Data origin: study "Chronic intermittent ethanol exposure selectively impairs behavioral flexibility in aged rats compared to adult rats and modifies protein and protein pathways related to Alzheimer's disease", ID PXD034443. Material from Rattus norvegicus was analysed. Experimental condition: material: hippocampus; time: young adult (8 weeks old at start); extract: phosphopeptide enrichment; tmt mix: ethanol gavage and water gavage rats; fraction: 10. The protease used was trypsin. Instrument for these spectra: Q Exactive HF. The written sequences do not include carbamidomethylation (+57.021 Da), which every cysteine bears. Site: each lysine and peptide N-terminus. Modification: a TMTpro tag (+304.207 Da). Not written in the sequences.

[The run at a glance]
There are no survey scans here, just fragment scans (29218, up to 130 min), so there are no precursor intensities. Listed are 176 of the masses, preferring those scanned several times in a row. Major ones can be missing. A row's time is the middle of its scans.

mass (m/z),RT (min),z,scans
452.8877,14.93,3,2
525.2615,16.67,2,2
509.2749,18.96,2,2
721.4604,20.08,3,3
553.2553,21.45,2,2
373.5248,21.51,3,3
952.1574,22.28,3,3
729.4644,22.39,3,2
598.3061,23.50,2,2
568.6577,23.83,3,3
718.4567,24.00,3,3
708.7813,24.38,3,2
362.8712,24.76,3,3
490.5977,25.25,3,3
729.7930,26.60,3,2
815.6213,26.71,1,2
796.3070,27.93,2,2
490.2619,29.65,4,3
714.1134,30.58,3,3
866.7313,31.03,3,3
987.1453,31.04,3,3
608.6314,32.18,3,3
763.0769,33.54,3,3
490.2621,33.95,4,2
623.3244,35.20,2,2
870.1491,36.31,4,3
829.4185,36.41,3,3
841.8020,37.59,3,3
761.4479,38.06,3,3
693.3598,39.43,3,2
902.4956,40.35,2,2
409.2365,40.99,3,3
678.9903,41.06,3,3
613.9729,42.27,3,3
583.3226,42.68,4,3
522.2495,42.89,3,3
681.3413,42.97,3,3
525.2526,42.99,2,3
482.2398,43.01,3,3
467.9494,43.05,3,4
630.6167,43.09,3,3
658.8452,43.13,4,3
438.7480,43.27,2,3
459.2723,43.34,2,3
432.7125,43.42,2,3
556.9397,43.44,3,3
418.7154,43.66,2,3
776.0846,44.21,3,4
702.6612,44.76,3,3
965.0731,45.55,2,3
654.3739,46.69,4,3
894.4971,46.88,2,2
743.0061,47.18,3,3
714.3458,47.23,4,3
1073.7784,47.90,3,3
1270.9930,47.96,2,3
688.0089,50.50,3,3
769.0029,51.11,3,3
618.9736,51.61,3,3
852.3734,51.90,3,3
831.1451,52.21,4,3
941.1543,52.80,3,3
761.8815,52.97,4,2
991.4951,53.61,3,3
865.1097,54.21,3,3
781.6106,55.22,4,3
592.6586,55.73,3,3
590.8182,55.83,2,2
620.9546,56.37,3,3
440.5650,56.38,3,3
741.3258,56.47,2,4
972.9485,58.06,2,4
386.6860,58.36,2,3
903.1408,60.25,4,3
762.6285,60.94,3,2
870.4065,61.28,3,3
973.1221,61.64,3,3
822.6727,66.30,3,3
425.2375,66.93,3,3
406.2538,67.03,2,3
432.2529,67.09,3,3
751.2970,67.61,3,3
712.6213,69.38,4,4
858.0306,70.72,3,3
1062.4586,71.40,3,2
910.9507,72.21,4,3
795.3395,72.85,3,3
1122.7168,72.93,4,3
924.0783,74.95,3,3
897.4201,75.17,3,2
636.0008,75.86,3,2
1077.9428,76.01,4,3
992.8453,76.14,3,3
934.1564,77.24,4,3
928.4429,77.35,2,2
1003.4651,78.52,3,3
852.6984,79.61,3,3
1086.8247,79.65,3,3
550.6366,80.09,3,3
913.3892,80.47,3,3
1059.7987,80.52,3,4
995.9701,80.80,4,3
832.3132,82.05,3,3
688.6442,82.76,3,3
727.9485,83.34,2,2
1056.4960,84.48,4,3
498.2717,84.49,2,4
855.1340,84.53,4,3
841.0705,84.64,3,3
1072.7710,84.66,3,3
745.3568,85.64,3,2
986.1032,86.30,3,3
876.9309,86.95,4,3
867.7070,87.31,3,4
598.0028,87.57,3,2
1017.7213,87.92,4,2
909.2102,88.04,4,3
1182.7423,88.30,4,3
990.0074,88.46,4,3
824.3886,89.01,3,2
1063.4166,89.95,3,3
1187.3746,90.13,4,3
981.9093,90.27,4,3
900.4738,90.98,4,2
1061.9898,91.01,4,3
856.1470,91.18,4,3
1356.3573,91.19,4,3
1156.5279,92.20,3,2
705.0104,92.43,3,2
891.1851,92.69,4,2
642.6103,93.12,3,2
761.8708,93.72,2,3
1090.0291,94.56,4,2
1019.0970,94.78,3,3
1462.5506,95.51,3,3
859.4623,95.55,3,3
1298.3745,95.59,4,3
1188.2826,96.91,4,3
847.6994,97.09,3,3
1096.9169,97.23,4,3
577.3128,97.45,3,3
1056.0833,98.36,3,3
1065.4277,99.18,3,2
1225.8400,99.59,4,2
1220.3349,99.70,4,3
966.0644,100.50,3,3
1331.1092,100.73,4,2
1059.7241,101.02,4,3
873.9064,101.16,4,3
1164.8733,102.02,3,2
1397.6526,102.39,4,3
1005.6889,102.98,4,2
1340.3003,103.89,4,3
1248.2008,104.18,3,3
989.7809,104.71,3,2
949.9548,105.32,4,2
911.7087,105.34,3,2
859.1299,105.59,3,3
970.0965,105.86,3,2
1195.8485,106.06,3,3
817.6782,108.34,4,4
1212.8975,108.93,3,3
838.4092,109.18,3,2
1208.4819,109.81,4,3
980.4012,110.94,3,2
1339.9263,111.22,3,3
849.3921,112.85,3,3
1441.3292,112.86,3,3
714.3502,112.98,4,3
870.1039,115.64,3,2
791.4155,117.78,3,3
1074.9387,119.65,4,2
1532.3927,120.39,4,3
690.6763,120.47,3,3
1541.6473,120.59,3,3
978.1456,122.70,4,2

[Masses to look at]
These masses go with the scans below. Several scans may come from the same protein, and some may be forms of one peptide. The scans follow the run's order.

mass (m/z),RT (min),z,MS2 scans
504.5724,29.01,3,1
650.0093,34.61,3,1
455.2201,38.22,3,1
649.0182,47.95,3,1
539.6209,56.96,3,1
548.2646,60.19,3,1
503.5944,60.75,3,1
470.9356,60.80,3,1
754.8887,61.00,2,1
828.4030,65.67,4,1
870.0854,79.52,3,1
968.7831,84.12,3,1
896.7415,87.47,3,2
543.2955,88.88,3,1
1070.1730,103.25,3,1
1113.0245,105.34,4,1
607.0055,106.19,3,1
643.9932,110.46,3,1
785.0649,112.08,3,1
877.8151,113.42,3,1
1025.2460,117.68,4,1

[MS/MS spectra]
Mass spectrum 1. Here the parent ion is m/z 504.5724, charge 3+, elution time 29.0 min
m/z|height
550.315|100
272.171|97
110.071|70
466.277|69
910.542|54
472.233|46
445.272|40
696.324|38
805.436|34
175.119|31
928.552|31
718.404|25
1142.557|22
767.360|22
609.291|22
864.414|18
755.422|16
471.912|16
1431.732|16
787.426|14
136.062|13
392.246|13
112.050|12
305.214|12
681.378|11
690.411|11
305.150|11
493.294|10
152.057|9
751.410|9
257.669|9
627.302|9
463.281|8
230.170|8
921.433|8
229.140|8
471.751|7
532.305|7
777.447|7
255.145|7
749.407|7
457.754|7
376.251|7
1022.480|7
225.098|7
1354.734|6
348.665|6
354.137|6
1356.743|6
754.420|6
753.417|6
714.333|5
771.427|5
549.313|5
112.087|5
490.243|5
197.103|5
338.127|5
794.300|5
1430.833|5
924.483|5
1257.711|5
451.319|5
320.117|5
Fragment assignments: 175.119 (y1), 272.171 (y2), 354.137 (y5^2+), 794.300 (y6), 392.246 (b1), 493.294 (b2), 550.315 (b3), 718.404 (b5), 805.436 (b6), 471.751 (b7^2+), 255.145 (y2-17), 472.233 (y4-98), 609.291 (y5-98), 305.150 (y5-98^2+), 696.324 (y6-98), 348.665 (y6-98^2+), 767.360 (y7-98), 864.414 (y8-98), 921.433 (y9-98), 1022.480 (y10-98), 532.305 (b3-18), 787.426 (b6-18), 924.483 (b7-18), 1142.557 (b9-98), 690.411 (a5), 777.447 (a6), 471.912 (p-98^3+), 197.103 (SH-28 internal), 225.098 (SH internal), 110.071 (immonium H), 112.087 (immonium R-17), 305.214 (whole tag)
Top hit: STGPASHMS[+79.9663]PR
Probability: 0.99
Source protein: Calcium/calmodulin-dependent protein kinase kinase 1 (Camkk1, P97756)

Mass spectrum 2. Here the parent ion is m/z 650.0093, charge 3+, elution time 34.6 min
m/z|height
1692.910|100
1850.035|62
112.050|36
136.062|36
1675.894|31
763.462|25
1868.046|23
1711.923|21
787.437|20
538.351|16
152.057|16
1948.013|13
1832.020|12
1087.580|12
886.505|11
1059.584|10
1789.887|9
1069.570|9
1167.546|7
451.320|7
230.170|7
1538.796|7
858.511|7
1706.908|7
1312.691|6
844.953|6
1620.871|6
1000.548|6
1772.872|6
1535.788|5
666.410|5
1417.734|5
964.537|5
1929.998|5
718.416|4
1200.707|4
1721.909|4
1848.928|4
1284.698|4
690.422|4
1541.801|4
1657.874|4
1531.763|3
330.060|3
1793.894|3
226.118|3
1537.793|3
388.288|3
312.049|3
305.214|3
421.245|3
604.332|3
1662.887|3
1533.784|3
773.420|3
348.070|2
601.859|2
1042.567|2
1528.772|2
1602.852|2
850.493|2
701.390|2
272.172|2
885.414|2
Fragment assignments: 451.320 (y1), 538.351 (y2), 666.410 (y3), 763.462 (y4), 850.493 (y5), 964.537 (y7), 718.416 (b3), 885.414 (b4), 701.390 (b3-17), 787.437 (b4-98), 886.505 (b5-98), 1000.548 (b7-98), 1087.580 (b8-98), 1167.546 (b8-18), 1312.691 (b10-98), 690.422 (a3), 1948.013 (p), 305.214 (whole tag)
Top hit: QRES[+79.9663]VGGSPQSK
Probability: 0.99
Source protein: Dematin actin binding protein (Dmtn, A0A8I6AT61)

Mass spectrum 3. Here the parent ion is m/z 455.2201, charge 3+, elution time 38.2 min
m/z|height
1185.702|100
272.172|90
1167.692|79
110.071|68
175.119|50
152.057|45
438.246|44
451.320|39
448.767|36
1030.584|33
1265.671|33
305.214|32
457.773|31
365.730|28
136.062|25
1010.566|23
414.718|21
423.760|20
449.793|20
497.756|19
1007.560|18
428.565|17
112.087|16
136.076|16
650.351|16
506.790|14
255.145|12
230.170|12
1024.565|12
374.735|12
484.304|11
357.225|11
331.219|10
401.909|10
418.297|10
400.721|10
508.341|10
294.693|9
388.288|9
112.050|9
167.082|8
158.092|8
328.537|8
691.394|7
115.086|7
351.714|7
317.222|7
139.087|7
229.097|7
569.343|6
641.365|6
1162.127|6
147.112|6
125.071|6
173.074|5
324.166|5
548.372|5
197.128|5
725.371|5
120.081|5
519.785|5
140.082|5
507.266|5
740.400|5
Fragment assignments: 175.119 (y1), 272.172 (y2), 418.297 (b1), 331.219 (b3^2+), 414.718 (b4^2+), 158.092 (y1-17), 255.145 (y2-17), 438.246 (y4-98), 365.730 (b4-98^2+), 497.756 (b6-98^2+), 112.087 (immonium R-17), 305.214 (whole tag)
Top hit: LSRS[+79.9663]PS[+79.9663]PR
Probability: 0.98
Source protein: Serine and arginine rich splicing factor 11 (Srsf11, A0ABK0LAC0)

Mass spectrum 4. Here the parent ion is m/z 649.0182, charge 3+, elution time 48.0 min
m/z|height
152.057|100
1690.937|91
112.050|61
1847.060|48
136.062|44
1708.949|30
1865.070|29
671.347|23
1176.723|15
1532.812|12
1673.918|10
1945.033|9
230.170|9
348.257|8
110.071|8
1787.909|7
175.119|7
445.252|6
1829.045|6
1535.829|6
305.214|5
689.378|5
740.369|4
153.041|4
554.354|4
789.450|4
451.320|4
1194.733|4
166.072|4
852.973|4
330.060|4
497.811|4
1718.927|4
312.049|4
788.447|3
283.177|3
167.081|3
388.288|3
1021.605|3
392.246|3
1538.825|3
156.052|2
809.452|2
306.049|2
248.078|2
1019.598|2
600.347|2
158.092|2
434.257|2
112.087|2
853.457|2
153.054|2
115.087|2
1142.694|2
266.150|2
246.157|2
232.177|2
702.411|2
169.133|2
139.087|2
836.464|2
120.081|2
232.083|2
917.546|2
Fragment assignments: 175.119 (y1), 246.157 (y2), 445.252 (y4), 671.347 (y6), 434.257 (b1), 497.811 (b3^2+), 554.354 (b4^2+), 158.092 (y1-17), 740.369 (y7-98), 853.457 (y8-98), 1176.723 (b5-98), 1945.033 (p), 112.087 (immonium R-17), 305.214 (whole tag)
Top hit: EKQLS[+79.9663]PEAQAR
Probability: 0.90
Source protein: PHD finger protein 14 (Phf14, A0A0G2K7P2)

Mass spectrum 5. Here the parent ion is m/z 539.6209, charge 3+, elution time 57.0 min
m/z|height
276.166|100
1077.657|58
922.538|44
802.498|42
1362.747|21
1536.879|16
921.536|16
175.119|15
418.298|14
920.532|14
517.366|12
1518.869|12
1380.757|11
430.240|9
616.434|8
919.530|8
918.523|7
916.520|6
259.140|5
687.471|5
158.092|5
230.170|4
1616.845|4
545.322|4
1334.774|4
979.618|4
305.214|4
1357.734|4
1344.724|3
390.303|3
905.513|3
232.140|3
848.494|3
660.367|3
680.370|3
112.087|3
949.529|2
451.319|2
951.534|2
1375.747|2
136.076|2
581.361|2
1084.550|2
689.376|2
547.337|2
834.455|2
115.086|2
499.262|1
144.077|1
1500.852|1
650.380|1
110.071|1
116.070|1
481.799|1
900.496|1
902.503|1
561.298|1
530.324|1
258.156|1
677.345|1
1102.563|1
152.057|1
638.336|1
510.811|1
Fragment assignments: 175.119 (y1), 430.240 (y4), 418.298 (b1), 581.361 (b2), 510.811 (b6^2+), 158.092 (y1-17), 499.262 (y5-98), 650.380 (b3-18), 545.322 (b7-98^2+), 677.345 (b9-18^2+), 390.303 (a1), 1616.845 (p), 112.087 (immonium R-17), 136.076 (immonium Y), 305.214 (whole tag)
Top hit: IYSPVRS[+79.9663]PSAR
Probability: 0.85
Runners-up: other, probability 0.15
Source protein: Pleckstrin homology domain containing A6 (Plekha6, A0A8I6AI30)

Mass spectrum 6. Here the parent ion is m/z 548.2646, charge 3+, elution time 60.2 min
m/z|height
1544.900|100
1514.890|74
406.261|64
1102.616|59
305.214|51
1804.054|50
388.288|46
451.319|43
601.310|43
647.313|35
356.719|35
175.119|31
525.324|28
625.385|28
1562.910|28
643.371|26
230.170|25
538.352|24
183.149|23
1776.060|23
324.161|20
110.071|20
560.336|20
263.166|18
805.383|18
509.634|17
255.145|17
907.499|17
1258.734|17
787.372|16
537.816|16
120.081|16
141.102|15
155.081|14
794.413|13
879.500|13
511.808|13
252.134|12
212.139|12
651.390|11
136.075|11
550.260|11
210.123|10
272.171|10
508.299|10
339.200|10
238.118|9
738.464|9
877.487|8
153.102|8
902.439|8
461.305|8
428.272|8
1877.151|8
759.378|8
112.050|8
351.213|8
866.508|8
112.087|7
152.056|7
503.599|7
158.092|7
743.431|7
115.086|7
Fragment assignments: no ion series assigned
Top hit: not identified

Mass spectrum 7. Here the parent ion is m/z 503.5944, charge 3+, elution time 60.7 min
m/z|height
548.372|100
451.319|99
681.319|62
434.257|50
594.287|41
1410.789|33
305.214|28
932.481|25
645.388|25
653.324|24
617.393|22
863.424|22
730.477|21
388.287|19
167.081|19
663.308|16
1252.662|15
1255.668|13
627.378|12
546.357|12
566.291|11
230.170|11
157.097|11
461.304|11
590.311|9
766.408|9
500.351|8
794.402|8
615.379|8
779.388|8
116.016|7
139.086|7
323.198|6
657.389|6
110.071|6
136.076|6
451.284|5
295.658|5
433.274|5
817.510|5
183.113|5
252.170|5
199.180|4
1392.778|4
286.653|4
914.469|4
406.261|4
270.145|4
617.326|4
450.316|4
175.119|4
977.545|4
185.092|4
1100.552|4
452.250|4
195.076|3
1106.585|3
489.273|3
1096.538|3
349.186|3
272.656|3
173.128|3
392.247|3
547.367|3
Fragment assignments: 451.319 (y1), 548.372 (y2), 434.257 (b1), 594.287 (b2), 681.319 (b3), 794.402 (b4), 617.393 (y3-98), 349.186 (y3-18^2+), 730.477 (y4-98), 817.510 (y5-98), 977.545 (y6-98), 489.273 (y6-98^2+), 663.308 (b3-18), 863.424 (b5-98), 406.261 (a1), 566.291 (a2), 653.324 (a3), 766.408 (a4), 305.214 (whole tag)
Top hit: ECSLS[+79.9663]PK
Probability: 0.99
Source protein: Dematin actin binding protein (Dmtn, A0A8I6AT61)

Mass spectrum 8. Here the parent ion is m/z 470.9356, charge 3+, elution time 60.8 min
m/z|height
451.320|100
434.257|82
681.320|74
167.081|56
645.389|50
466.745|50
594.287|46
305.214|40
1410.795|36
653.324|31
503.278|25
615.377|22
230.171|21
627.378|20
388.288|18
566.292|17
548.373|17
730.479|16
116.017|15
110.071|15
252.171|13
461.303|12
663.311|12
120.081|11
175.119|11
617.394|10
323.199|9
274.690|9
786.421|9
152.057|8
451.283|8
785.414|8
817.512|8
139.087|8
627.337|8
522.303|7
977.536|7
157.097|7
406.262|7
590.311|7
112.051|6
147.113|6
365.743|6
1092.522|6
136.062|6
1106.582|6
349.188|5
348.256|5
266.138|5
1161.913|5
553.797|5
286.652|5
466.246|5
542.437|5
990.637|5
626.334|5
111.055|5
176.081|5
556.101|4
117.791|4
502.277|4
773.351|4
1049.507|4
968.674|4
Compared with scan 7, the neutral mass is about 97.98 Da lighter. Recurring here: that scan's b1, b2, b3, y1 and y2.
Fragment assignments: 451.320 (y1), 548.373 (y2), 274.690 (y2^2+), 617.394 (y3), 730.479 (y4), 365.743 (y4^2+), 817.512 (y5), 977.536 (y6), 434.257 (b1), 594.287 (b2), 681.320 (b3), 663.311 (b3-18), 406.262 (a1), 566.292 (a2), 653.324 (a3), 1410.795 (p), 139.087 (S[-18.0106]P-28 internal), 167.081 (S[-18.0106]P internal), 305.214 (whole tag)
Top hit: ECSLS[-18.0106]PK
Probability: 0.90
Source protein: Dematin actin binding protein (Dmtn, A0A8I6AT61)

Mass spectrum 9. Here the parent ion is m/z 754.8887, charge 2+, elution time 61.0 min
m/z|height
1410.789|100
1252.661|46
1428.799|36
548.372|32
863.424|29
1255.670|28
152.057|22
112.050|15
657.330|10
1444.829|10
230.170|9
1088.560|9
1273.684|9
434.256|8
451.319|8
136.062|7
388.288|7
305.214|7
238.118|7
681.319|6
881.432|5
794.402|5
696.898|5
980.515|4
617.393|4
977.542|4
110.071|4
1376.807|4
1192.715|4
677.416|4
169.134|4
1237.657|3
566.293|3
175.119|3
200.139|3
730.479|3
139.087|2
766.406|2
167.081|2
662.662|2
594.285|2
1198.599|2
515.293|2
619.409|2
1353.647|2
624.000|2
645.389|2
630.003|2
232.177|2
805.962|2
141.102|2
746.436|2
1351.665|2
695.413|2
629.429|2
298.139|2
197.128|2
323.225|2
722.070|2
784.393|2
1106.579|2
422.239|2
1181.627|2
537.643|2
The same neutral mass as scan 7, in a different charge state and at about the same time. Shared peaks include scan 7's b1, b2, b3, b4, y1 and y2.
Fragment assignments: 451.319 (y1), 548.372 (y2), 434.256 (b1), 594.285 (b2), 681.319 (b3), 794.402 (b4), 617.393 (y3-98), 730.479 (y4-98), 977.542 (y6-98), 863.424 (b5-98), 566.293 (a2), 766.406 (a4), 305.214 (whole tag)
Top hit: ECSLS[+79.9663]PK
Probability: 0.99
Source protein: Dematin actin binding protein (Dmtn, A0A8I6AT61)

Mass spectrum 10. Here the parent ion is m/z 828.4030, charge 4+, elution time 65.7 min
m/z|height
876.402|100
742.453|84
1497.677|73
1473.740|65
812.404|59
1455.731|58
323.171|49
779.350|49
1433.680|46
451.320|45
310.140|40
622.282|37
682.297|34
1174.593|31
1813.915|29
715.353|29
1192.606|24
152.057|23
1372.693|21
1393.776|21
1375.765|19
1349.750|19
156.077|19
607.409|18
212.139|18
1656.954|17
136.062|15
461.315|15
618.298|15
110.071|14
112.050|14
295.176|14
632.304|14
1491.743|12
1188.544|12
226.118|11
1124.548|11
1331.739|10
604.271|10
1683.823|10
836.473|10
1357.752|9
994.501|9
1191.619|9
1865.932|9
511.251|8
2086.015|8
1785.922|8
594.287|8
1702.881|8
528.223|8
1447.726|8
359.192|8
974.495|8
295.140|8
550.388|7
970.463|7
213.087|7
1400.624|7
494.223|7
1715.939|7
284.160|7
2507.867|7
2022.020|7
Fragment assignments: 156.077 (y1), 528.223 (y4), 682.297 (y6), 779.350 (y7), 876.402 (y8), 1188.544 (y11), 1400.624 (y13), 1497.677 (y14), 461.315 (b1), 994.501 (b6), 1192.606 (b8), 1491.743 (b11), 1813.915 (b14), 618.298 (y6-64), 715.353 (y7-64), 812.404 (y8-64), 494.223 (y9-17^2+), 1124.548 (y11-64), 1433.680 (y14-64), 742.453 (b4-98), 1174.593 (b8-18), 1372.693 (b10-18), 1393.776 (b11-98), 1473.740 (b11-18), 1715.939 (b14-98), 1785.922 (a14), 213.087 (PD internal), 226.118 (PQ internal), 310.140 (PPD internal), 323.171 (PPQ internal), 622.282 (PPDPSQ internal), 632.304 (PPQPPD internal), 110.071 (immonium H)
Top hit: RPTT[+79.9663]PGPTPTTPPQPPDPSQPPPGPM[+15.9949]QH
Probability: 0.75
Runners-up: RPT[+79.9663]TPGPTPTTPPQPPDPSQPPPGPM[+15.9949]QH, probability 0.15
Source protein: E3 ubiquitin-protein ligase PPP1R11 (Ppp1r11, Q6MFY6)

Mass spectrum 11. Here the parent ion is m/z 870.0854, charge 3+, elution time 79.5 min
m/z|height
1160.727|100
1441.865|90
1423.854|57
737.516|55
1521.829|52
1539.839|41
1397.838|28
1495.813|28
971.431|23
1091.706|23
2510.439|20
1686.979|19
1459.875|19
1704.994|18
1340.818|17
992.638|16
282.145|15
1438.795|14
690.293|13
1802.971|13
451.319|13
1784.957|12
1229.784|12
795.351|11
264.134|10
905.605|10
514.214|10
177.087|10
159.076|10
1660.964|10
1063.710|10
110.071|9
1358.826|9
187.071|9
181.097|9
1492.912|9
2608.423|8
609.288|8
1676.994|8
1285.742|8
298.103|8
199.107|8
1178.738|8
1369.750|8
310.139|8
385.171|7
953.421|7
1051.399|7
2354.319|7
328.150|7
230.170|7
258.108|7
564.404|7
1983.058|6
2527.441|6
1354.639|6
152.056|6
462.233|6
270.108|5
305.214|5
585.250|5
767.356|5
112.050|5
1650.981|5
Fragment assignments: 177.087 (y2), 690.293 (y7), 1051.399 (y10), 737.516 (b1), 905.605 (b3), 992.638 (b4), 1091.706 (b5), 159.076 (y2-18), 953.421 (y10-98), 1160.727 (b6-98), 1358.826 (b8-98), 1438.795 (b8-18), 1459.875 (b9-98), 1539.839 (b9-18), 1063.710 (a5), 258.108 (GEA internal), 310.139 (PTE-18 internal), 328.150 (PTE internal), 385.171 (PTEG internal), 514.214 (PTEGE internal), 585.250 (PTEGEA internal), 305.214 (whole tag)
Top hit: KPASVS[+79.9663]PTTPPS[+79.9663]PTEGEAS
Probability: 0.75
Runners-up: KPASVSPT[+79.9663]TPPS[+79.9663]PTEGEAS, probability 0.10; KPASVS[+79.9663]PTT[+79.9663]PPSPTEGEAS, probability 0.05; KPASVSPTT[+79.9663]PPS[+79.9663]PTEGEAS, probability 0.05
Source protein: Cytoplasmic dynein 1 light intermediate chain 1 (Dync1li1, Q9QXU8)

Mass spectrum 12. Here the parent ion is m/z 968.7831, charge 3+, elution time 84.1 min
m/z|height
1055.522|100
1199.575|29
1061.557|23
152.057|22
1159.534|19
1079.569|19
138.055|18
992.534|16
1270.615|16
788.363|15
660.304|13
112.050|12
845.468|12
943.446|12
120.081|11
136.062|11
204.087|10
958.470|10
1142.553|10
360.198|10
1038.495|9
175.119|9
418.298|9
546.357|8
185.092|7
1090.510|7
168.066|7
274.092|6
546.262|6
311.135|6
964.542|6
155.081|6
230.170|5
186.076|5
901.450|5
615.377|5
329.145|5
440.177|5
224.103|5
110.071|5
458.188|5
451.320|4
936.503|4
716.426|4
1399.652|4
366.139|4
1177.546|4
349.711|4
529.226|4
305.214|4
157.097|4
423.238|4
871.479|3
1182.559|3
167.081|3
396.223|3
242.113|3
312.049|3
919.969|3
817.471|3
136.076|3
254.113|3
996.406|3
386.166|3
Fragment assignments: 175.119 (y1), 360.198 (y3), 546.262 (y5), 660.304 (y6), 788.363 (y7), 901.450 (y8), 958.470 (y9), 1055.522 (y10), 1142.553 (y11), 1199.575 (y12), 1270.615 (y13), 1399.652 (y14), 418.298 (b1), 546.357 (b2), 943.446 (b5), 1090.510 (b6), 1177.546 (b7), 1038.495 (y10-17), 1182.559 (y12-17), 615.377 (b3-98), 716.426 (b4-98), 845.468 (b5-98), 992.534 (b6-98), 1079.569 (b7-98), 1159.534 (b7-18), 155.081 (PG internal), 157.097 (SP-28 internal), 167.081 (SP-18 internal), 185.092 (SP internal), 224.103 (PSG-18 internal), 242.113 (PSG internal), 329.145 (SPSG internal), 396.223 (PGLQ internal), 458.188 (PSGSE internal), 529.226 (PSGSEA internal), 120.081 (immonium F), 305.214 (whole tag)
Top hit: LQS[+79.9663]TEFSPSGSEAGSPGLQNGEGQR
Probability: 0.90
Runners-up: LQST[+79.9663]EFSPSGSEAGSPGLQNGEGQR, probability 0.10
Source protein: Dematin actin binding protein (Dmtn, A0A8I6AT61)

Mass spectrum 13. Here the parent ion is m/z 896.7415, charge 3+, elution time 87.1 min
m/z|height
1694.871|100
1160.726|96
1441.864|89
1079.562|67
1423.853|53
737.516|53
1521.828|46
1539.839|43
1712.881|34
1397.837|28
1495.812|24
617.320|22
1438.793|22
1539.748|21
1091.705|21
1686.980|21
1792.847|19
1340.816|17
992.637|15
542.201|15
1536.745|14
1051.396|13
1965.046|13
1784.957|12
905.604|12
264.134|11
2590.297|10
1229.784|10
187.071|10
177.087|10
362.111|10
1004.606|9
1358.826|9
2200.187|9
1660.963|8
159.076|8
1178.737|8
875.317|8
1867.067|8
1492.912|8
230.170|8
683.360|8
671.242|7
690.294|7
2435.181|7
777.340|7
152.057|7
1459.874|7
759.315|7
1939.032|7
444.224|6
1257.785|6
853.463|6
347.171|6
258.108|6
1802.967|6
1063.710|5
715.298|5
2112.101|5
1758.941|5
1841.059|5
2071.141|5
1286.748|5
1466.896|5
Fragment assignments: 177.087 (y2), 690.294 (y7), 1051.396 (y10), 737.516 (b1), 905.604 (b3), 992.637 (b4), 1091.705 (b5), 159.076 (y2-18), 759.315 (y8-98), 1160.726 (b6-98), 1257.785 (b7-98), 1358.826 (b8-98), 1438.793 (b8-18), 1539.839 (b9-98), 1063.710 (a5), 258.108 (GEA internal), 362.111 (PPS[+79.9663] internal)
Top hit: KPASVS[+79.9663]PTT[+79.9663]PPS[+79.9663]PTEGEAS
Probability: 0.70
Runners-up: KPASVSPT[+79.9663]T[+79.9663]PPS[+79.9663]PTEGEAS, probability 0.15; KPASVS[+79.9663]PT[+79.9663]TPPS[+79.9663]PTEGEAS, probability 0.10
Source protein: Cytoplasmic dynein 1 light intermediate chain 1 (Dync1li1, Q9QXU8)

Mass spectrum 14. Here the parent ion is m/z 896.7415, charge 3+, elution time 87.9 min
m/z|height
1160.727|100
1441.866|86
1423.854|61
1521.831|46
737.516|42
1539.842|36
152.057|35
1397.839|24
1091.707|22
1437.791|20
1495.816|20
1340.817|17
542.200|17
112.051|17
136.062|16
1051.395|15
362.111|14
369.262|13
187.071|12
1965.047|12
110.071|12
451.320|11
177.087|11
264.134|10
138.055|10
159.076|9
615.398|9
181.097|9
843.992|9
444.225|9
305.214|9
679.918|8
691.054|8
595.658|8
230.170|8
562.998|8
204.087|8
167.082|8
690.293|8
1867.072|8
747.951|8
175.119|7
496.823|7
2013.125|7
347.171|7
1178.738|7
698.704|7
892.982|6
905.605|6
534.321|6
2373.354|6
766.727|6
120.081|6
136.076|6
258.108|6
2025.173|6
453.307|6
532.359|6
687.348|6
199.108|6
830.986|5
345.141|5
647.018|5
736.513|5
Fragment assignments: 177.087 (y2), 690.293 (y7), 1051.395 (y10), 737.516 (b1), 369.262 (b1^2+), 905.605 (b3), 453.307 (b3^2+), 496.823 (b4^2+), 1091.707 (b5), 159.076 (y2-18), 345.141 (y4-18), 1160.727 (b6-98), 679.918 (b8-98^2+), 1539.842 (b9-98), 258.108 (GEA internal), 362.111 (PPS[+79.9663] internal), 305.214 (whole tag)
Top hit: KPASVS[+79.9663]PTT[+79.9663]PPS[+79.9663]PTEGEAS
Probability: 0.60
Runners-up: KPASVSPT[+79.9663]T[+79.9663]PPS[+79.9663]PTEGEAS, probability 0.30
Source protein: Cytoplasmic dynein 1 light intermediate chain 1 (Dync1li1, Q9QXU8)

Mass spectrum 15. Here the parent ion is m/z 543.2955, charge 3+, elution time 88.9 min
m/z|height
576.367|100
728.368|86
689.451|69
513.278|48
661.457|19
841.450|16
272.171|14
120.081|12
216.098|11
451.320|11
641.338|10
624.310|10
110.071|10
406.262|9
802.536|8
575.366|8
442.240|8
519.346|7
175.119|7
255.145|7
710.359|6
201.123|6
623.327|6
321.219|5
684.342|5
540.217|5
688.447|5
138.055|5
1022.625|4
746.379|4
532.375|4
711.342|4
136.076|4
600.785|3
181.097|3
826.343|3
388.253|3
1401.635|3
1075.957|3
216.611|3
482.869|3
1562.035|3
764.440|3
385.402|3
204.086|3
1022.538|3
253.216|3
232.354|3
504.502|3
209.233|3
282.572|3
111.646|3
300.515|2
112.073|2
Fragment assignments: 175.119 (y1), 272.171 (y2), 540.217 (y4), 826.343 (y7), 406.262 (b1), 519.346 (b2), 576.367 (b3), 689.451 (b4), 802.536 (b5), 255.145 (y2-17), 442.240 (y4-98), 513.278 (y5-98), 641.338 (y6-98), 728.368 (y7-98), 841.450 (y8-98), 661.457 (a4), 201.123 (IS internal), 216.098 (SQ internal)
Top hit: TLGIISQAST[+79.9663]PR
Probability: 0.65
Runners-up: TLGIISQAS[+79.9663]TPR, probability 0.35
Source protein: Dematin actin binding protein (Dmtn, A0A8I6AT61)

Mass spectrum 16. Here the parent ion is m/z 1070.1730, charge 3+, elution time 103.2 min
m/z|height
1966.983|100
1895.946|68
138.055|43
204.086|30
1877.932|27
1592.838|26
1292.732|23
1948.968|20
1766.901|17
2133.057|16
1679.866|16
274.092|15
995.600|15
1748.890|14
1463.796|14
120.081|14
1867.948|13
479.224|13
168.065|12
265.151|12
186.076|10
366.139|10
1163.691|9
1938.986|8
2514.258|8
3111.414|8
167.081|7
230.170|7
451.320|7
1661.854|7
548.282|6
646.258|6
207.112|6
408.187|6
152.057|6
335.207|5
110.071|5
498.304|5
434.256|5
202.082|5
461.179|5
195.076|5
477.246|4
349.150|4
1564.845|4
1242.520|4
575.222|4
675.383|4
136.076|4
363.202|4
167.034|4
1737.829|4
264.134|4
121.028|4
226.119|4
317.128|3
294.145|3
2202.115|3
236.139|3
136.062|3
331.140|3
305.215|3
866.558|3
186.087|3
Fragment assignments: 265.151 (y2), 1242.520 (y11), 434.256 (b1), 866.558 (b2), 995.600 (b3), 498.304 (b3^2+), 1163.691 (b5), 1292.732 (b6), 675.383 (b7^2+), 1463.796 (b8), 1592.838 (b9), 1679.866 (b10), 1766.901 (b11), 1895.946 (b12), 1966.983 (b13), 1661.854 (b10-18), 1748.890 (b11-18), 1877.932 (b12-18), 1948.968 (b13-18), 2133.057 (b15-98), 2514.258 (b19-98), 1564.845 (a9), 1867.948 (a12), 1938.986 (a13), 186.087 (NA internal), 202.082 (NS internal), 317.128 (NAM internal), 331.140 (NSF-18 internal), 349.150 (NSF internal), 461.179 (PS[+79.9663]PV internal), 575.222 (PS[+79.9663]PVN internal), 646.258 (PS[+79.9663]PVNA internal), 120.081 (immonium F), 305.215 (whole tag)
Top hit: EKEPAEGNESSEAPS[+79.9663]PVNAMNSFV
Probability: 0.90
Runners-up: EKEPAEGNESSEAPSPVNAMNS[+79.9663]FV, probability 0.10
Source protein: Neuronal cell adhesion molecule (Nrcam, P97686)

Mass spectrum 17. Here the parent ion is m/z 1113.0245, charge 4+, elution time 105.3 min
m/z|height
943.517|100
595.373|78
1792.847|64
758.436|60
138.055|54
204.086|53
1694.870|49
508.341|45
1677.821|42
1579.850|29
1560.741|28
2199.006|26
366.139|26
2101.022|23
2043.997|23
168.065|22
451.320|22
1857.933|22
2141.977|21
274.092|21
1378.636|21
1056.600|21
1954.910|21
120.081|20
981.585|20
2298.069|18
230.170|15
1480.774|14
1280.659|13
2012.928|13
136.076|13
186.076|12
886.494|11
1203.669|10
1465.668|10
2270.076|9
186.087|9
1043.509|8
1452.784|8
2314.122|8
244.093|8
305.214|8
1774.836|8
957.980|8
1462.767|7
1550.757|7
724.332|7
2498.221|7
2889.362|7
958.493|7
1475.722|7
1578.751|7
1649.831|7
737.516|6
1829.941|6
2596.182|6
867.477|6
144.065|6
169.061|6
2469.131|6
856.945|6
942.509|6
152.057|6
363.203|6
Fragment assignments: 451.320 (y1), 508.341 (y2), 595.373 (y3), 758.436 (y4), 886.494 (y5), 943.517 (y6), 1056.600 (y7), 1203.669 (y8), 737.516 (b1), 981.585 (b3), 1378.636 (b6), 1465.668 (b7), 1578.751 (b8), 1677.821 (b9), 1792.847 (b10), 2012.928 (b12), 2141.977 (b13), 2199.006 (b14), 2298.069 (b15), 2469.131 (b17), 1280.659 (b6-98), 724.332 (b7-18^2+), 1480.774 (b8-98), 1560.741 (b8-18), 1579.850 (b9-98), 1694.870 (b10-98), 1774.836 (b10-18), 1857.933 (b11-98), 957.980 (b12-98^2+), 2043.997 (b13-98), 2101.022 (b14-98), 2314.122 (b16-98), 2889.362 (b21-98), 1550.757 (a8), 1649.831 (a9), 2270.076 (a15), 186.087 (GQ internal), 244.093 (NE internal), 120.081 (immonium F), 136.076 (immonium Y), 305.214 (whole tag)
Top hit: KEDS[+79.9663]DDSLVDYGEGVNGQFNEDGSFIGQYSGK
Probability: 0.98
Source protein: Neuronal cell adhesion molecule (Nrcam, P97686)

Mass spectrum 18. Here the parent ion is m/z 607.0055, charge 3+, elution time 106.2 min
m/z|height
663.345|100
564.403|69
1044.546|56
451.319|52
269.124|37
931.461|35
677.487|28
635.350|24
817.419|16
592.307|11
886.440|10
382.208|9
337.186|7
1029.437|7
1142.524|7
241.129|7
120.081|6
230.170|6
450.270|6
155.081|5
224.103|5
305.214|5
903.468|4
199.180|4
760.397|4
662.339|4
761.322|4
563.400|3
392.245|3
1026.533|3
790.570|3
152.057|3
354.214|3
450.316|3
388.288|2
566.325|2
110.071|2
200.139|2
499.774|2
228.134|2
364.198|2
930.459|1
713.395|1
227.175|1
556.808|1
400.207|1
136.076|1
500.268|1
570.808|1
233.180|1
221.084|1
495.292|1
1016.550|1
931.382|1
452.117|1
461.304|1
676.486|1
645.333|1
Fragment assignments: 451.319 (y1), 564.403 (y2), 677.487 (y3), 790.570 (y4), 392.245 (b1), 761.322 (b4), 1029.437 (b7), 1142.524 (b8), 592.307 (b3-98), 663.345 (b4-98), 760.397 (b5-98), 817.419 (b6-98), 931.461 (b7-98), 1044.546 (b8-98), 495.292 (a2), 155.081 (PG internal), 199.180 (LL-28 internal), 200.139 (NL-28 internal), 227.175 (LL internal), 228.134 (NL internal), 269.124 (PGN internal), 382.208 (PGNL internal), 305.214 (whole tag)
Top hit: SMS[+79.9663]APGNLLLK
Probability: 0.98
Source protein: Calcium/calmodulin-dependent protein kinase kinase 1 (Camkk1, P97756)

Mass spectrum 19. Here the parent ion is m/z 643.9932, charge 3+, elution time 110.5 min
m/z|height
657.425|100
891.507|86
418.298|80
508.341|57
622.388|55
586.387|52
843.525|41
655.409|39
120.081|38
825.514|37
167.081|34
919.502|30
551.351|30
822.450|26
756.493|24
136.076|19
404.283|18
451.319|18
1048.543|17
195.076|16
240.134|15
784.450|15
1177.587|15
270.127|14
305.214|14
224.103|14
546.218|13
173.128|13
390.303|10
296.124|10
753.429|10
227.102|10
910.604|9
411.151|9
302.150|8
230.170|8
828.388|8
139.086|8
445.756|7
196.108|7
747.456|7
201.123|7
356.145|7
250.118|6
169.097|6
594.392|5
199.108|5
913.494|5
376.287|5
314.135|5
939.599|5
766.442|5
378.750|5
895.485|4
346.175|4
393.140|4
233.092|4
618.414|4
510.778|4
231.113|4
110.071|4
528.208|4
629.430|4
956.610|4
Fragment assignments: 451.319 (y1), 508.341 (y2), 655.409 (y3), 784.450 (y4), 913.494 (y5), 404.283 (b1), 551.351 (b2), 622.388 (b3), 753.429 (b4), 766.442 (y4-18), 895.485 (y5-18), 822.450 (b5-98), 919.502 (b6-98), 1048.543 (b7-98), 1177.587 (b8-98), 376.287 (a1), 594.392 (a3), 356.145 (PEE internal), 120.081 (immonium F), 305.214 (whole tag)
Top hit: VFAMS[+79.9663]PEEFGK
Probability: 0.99
Source protein: Dematin actin binding protein (Dmtn, A0A8I6AT61)

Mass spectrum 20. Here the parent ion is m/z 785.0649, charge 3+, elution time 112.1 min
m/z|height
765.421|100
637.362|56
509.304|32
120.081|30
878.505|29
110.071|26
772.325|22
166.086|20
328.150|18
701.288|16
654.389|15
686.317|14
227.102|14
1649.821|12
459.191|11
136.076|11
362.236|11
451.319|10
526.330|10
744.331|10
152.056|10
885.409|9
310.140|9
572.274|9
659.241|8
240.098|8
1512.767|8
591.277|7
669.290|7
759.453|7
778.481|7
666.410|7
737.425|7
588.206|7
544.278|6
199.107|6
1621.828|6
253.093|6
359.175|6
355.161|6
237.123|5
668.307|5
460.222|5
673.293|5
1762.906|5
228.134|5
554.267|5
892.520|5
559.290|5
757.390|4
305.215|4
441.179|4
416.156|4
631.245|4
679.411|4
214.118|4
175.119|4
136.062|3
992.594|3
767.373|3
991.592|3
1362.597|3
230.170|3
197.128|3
Fragment assignments: 166.086 (y1), 237.123 (y2), 591.277 (y5), 1362.597 (y12), 362.236 (b1), 509.304 (b2), 637.362 (b3), 765.421 (b4), 878.505 (b5), 991.592 (b6), 1512.767 (b11), 1649.821 (b12), 1762.906 (b13), 673.293 (y12-17^2+), 737.425 (a4), 1621.828 (a12), 199.107 (PE-28 internal), 227.102 (PE internal), 253.093 (DH internal), 355.161 (PEQ internal), 416.156 (YDH internal), 110.071 (immonium H), 120.081 (immonium F), 136.076 (immonium Y), 305.215 (whole tag), 992.594 (b6 isotope)
Top hit: GFQQILAGDYDHLPEQAF
Probability: 0.99
Source protein: ATP synthase F(1) complex catalytic subunit beta, mitochondrial (Atp5f1b, P10719)

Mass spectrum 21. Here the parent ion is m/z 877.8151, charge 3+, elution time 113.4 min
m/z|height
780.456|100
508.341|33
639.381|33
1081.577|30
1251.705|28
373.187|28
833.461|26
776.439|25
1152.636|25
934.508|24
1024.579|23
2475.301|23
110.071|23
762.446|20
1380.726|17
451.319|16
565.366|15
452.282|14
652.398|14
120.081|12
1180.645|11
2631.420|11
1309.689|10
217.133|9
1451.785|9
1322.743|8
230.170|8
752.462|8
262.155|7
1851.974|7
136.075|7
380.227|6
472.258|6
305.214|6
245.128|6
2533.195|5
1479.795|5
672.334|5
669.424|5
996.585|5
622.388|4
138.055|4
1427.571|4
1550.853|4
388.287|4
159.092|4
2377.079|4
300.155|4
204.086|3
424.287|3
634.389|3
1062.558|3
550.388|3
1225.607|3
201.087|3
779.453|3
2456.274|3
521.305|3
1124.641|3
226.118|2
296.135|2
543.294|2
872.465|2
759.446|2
Fragment assignments: 451.319 (y1), 508.341 (y2), 639.381 (y3), 776.439 (y4), 833.461 (y5), 934.508 (y6), 1081.577 (y7), 1180.645 (y8), 1309.689 (y9), 1380.726 (y10), 1479.795 (y11), 1851.974 (y14), 452.282 (b1), 565.366 (b2), 652.398 (b3), 780.456 (b4), 1024.579 (b6), 1152.636 (b7), 1251.705 (b8), 1322.743 (b9), 1451.785 (b10), 1550.853 (b11), 1062.558 (b16^2+), 634.389 (b3-18), 762.446 (b4-18), 424.287 (a1), 752.462 (a4), 996.585 (a6), 1124.641 (a7), 2631.420 (p), 201.087 (AE internal), 217.133 (PF-28 internal), 226.118 (QP internal), 245.128 (PF internal), 296.135 (TGH internal), 300.155 (VAE internal), 373.187 (QPF internal), 472.258 (PFQV internal), 543.294 (PFQVA internal), 672.334 (PFQVAE internal), 110.071 (immonium H), 120.081 (immonium F), 305.214 (whole tag)
Top hit: FLSQPFQVAEVFTGHMGK
Probability: 0.99
Source protein: ATP synthase F(1) complex catalytic subunit beta, mitochondrial (Atp5f1b, P10719)

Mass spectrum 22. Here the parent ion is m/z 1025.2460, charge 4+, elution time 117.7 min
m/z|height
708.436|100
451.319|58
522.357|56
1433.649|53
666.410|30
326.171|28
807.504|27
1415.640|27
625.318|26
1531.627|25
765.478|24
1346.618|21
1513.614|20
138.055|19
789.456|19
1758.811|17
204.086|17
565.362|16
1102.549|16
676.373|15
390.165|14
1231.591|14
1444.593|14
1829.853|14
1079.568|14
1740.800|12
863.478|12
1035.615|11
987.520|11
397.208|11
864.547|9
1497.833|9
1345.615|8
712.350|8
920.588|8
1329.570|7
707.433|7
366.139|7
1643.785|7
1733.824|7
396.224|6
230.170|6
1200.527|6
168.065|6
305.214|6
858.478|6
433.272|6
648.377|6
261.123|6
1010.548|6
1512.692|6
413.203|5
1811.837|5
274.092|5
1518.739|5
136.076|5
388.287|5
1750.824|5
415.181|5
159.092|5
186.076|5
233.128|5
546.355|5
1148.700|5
Fragment assignments: 451.319 (y1), 565.362 (y2), 666.410 (y3), 765.478 (y4), 864.547 (y5), 1497.833 (y10), 546.355 (b2), 863.478 (b5), 1010.548 (b6), 1079.568 (b7-98), 136.076 (immonium Y), 305.214 (whole tag)
Top hit: LQSTEFS[+79.9663]PSGSEAGS[+79.9663]PGLQIYPYEMLVVTNK
Probability: 0.50
Runners-up: LQSTEFS[+79.9663]PSGS[+79.9663]EAGSPGLQIYPYEMLVVTNK, probability 0.15; LQSTEFS[+79.9663]PS[+79.9663]GSEAGSPGLQIYPYEMLVVTNK, probability 0.15; other, probability 0.20
Source protein: a variant or close relative of Dematin actin binding protein (Dmtn, A0A8I6AT61), if the peptide is right

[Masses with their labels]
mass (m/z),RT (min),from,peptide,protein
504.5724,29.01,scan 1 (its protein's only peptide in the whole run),STGPASHMS[+79.9663]PR,Camkk1 (rests on one peptide)
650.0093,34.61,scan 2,QRES[+79.9663]VGGSPQSK,Dmtn
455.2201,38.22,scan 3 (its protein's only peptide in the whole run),LSRS[+79.9663]PS[+79.9663]PR,Srsf11 (rests on one peptide)
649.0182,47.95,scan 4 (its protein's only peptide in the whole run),EKQLS[+79.9663]PEAQAR,Phf14 (rests on one peptide)
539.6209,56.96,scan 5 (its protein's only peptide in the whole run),IYSPVRS[+79.9663]PSAR,Plekha6 (rests on one peptide)
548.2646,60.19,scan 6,unknown,-
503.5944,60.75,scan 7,ECSLS[+79.9663]PK,Dmtn
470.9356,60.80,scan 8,ECSLS[-18.0106]PK,Dmtn
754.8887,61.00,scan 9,ECSLS[+79.9663]PK,Dmtn
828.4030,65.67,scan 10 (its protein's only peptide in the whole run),RPTT[+79.9663]PGPTPTTPPQPPDPSQPPPGPM[+15.9949]QH (site uncertain),Ppp1r11 (rests on one peptide)
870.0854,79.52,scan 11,KPASVS[+79.9663]PTTPPS[+79.9663]PTEGEAS (site uncertain),Dync1li1
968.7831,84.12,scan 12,LQS[+79.9663]TEFSPSGSEAGSPGLQNGEGQR (site uncertain),Dmtn
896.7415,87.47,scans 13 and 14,KPASVS[+79.9663]PTT[+79.9663]PPS[+79.9663]PTEGEAS (site uncertain),Dync1li1
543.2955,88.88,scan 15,TLGIISQAST[+79.9663]PR (site uncertain),Dmtn
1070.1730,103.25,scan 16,EKEPAEGNESSEAPS[+79.9663]PVNAMNSFV (site uncertain),Nrcam
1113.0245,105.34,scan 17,KEDS[+79.9663]DDSLVDYGEGVNGQFNEDGSFIGQYSGK,Nrcam
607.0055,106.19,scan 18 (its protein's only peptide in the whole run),SMS[+79.9663]APGNLLLK,Camkk1 (rests on one peptide)
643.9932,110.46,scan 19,VFAMS[+79.9663]PEEFGK,Dmtn
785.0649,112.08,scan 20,GFQQILAGDYDHLPEQAF,Atp5f1b
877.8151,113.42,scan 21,FLSQPFQVAEVFTGHMGK,Atp5f1b
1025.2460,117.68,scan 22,LQSTEFS[+79.9663]PSGSEAGS[+79.9663]PGLQIYPYEMLVVTNK (uncertain),"a variant or close relative of Dmtn, if the peptide is right"

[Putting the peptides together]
- Scans 1 and 18: 2 peptides of Calcium/calmodulin-dependent protein kinase kinase 1 (Camkk1, P97756). These scans cover residues 92-102 and 473-483 of its 505 residues.
- Scans 2, 7, 8, 9, 12, 15 and 19: 5 peptides of Dematin actin binding protein (Dmtn, A0A8I6AT61). These scans cover residues 83-89, 105-116, 149-160, 301-325 and 379-389 of its 405 residues. Scan 22 may belong here too.
- Scans 16 and 17: 2 peptides of Neuronal cell adhesion molecule (Nrcam, P97686). These scans cover residues 1158-1189 and 1191-1214 of its 1214 residues.
- Scans 20 and 21: 2 peptides of ATP synthase F(1) complex catalytic subunit beta, mitochondrial (Atp5f1b, P10719). These scans cover residues 463-480 and 490-507 of its 529 residues.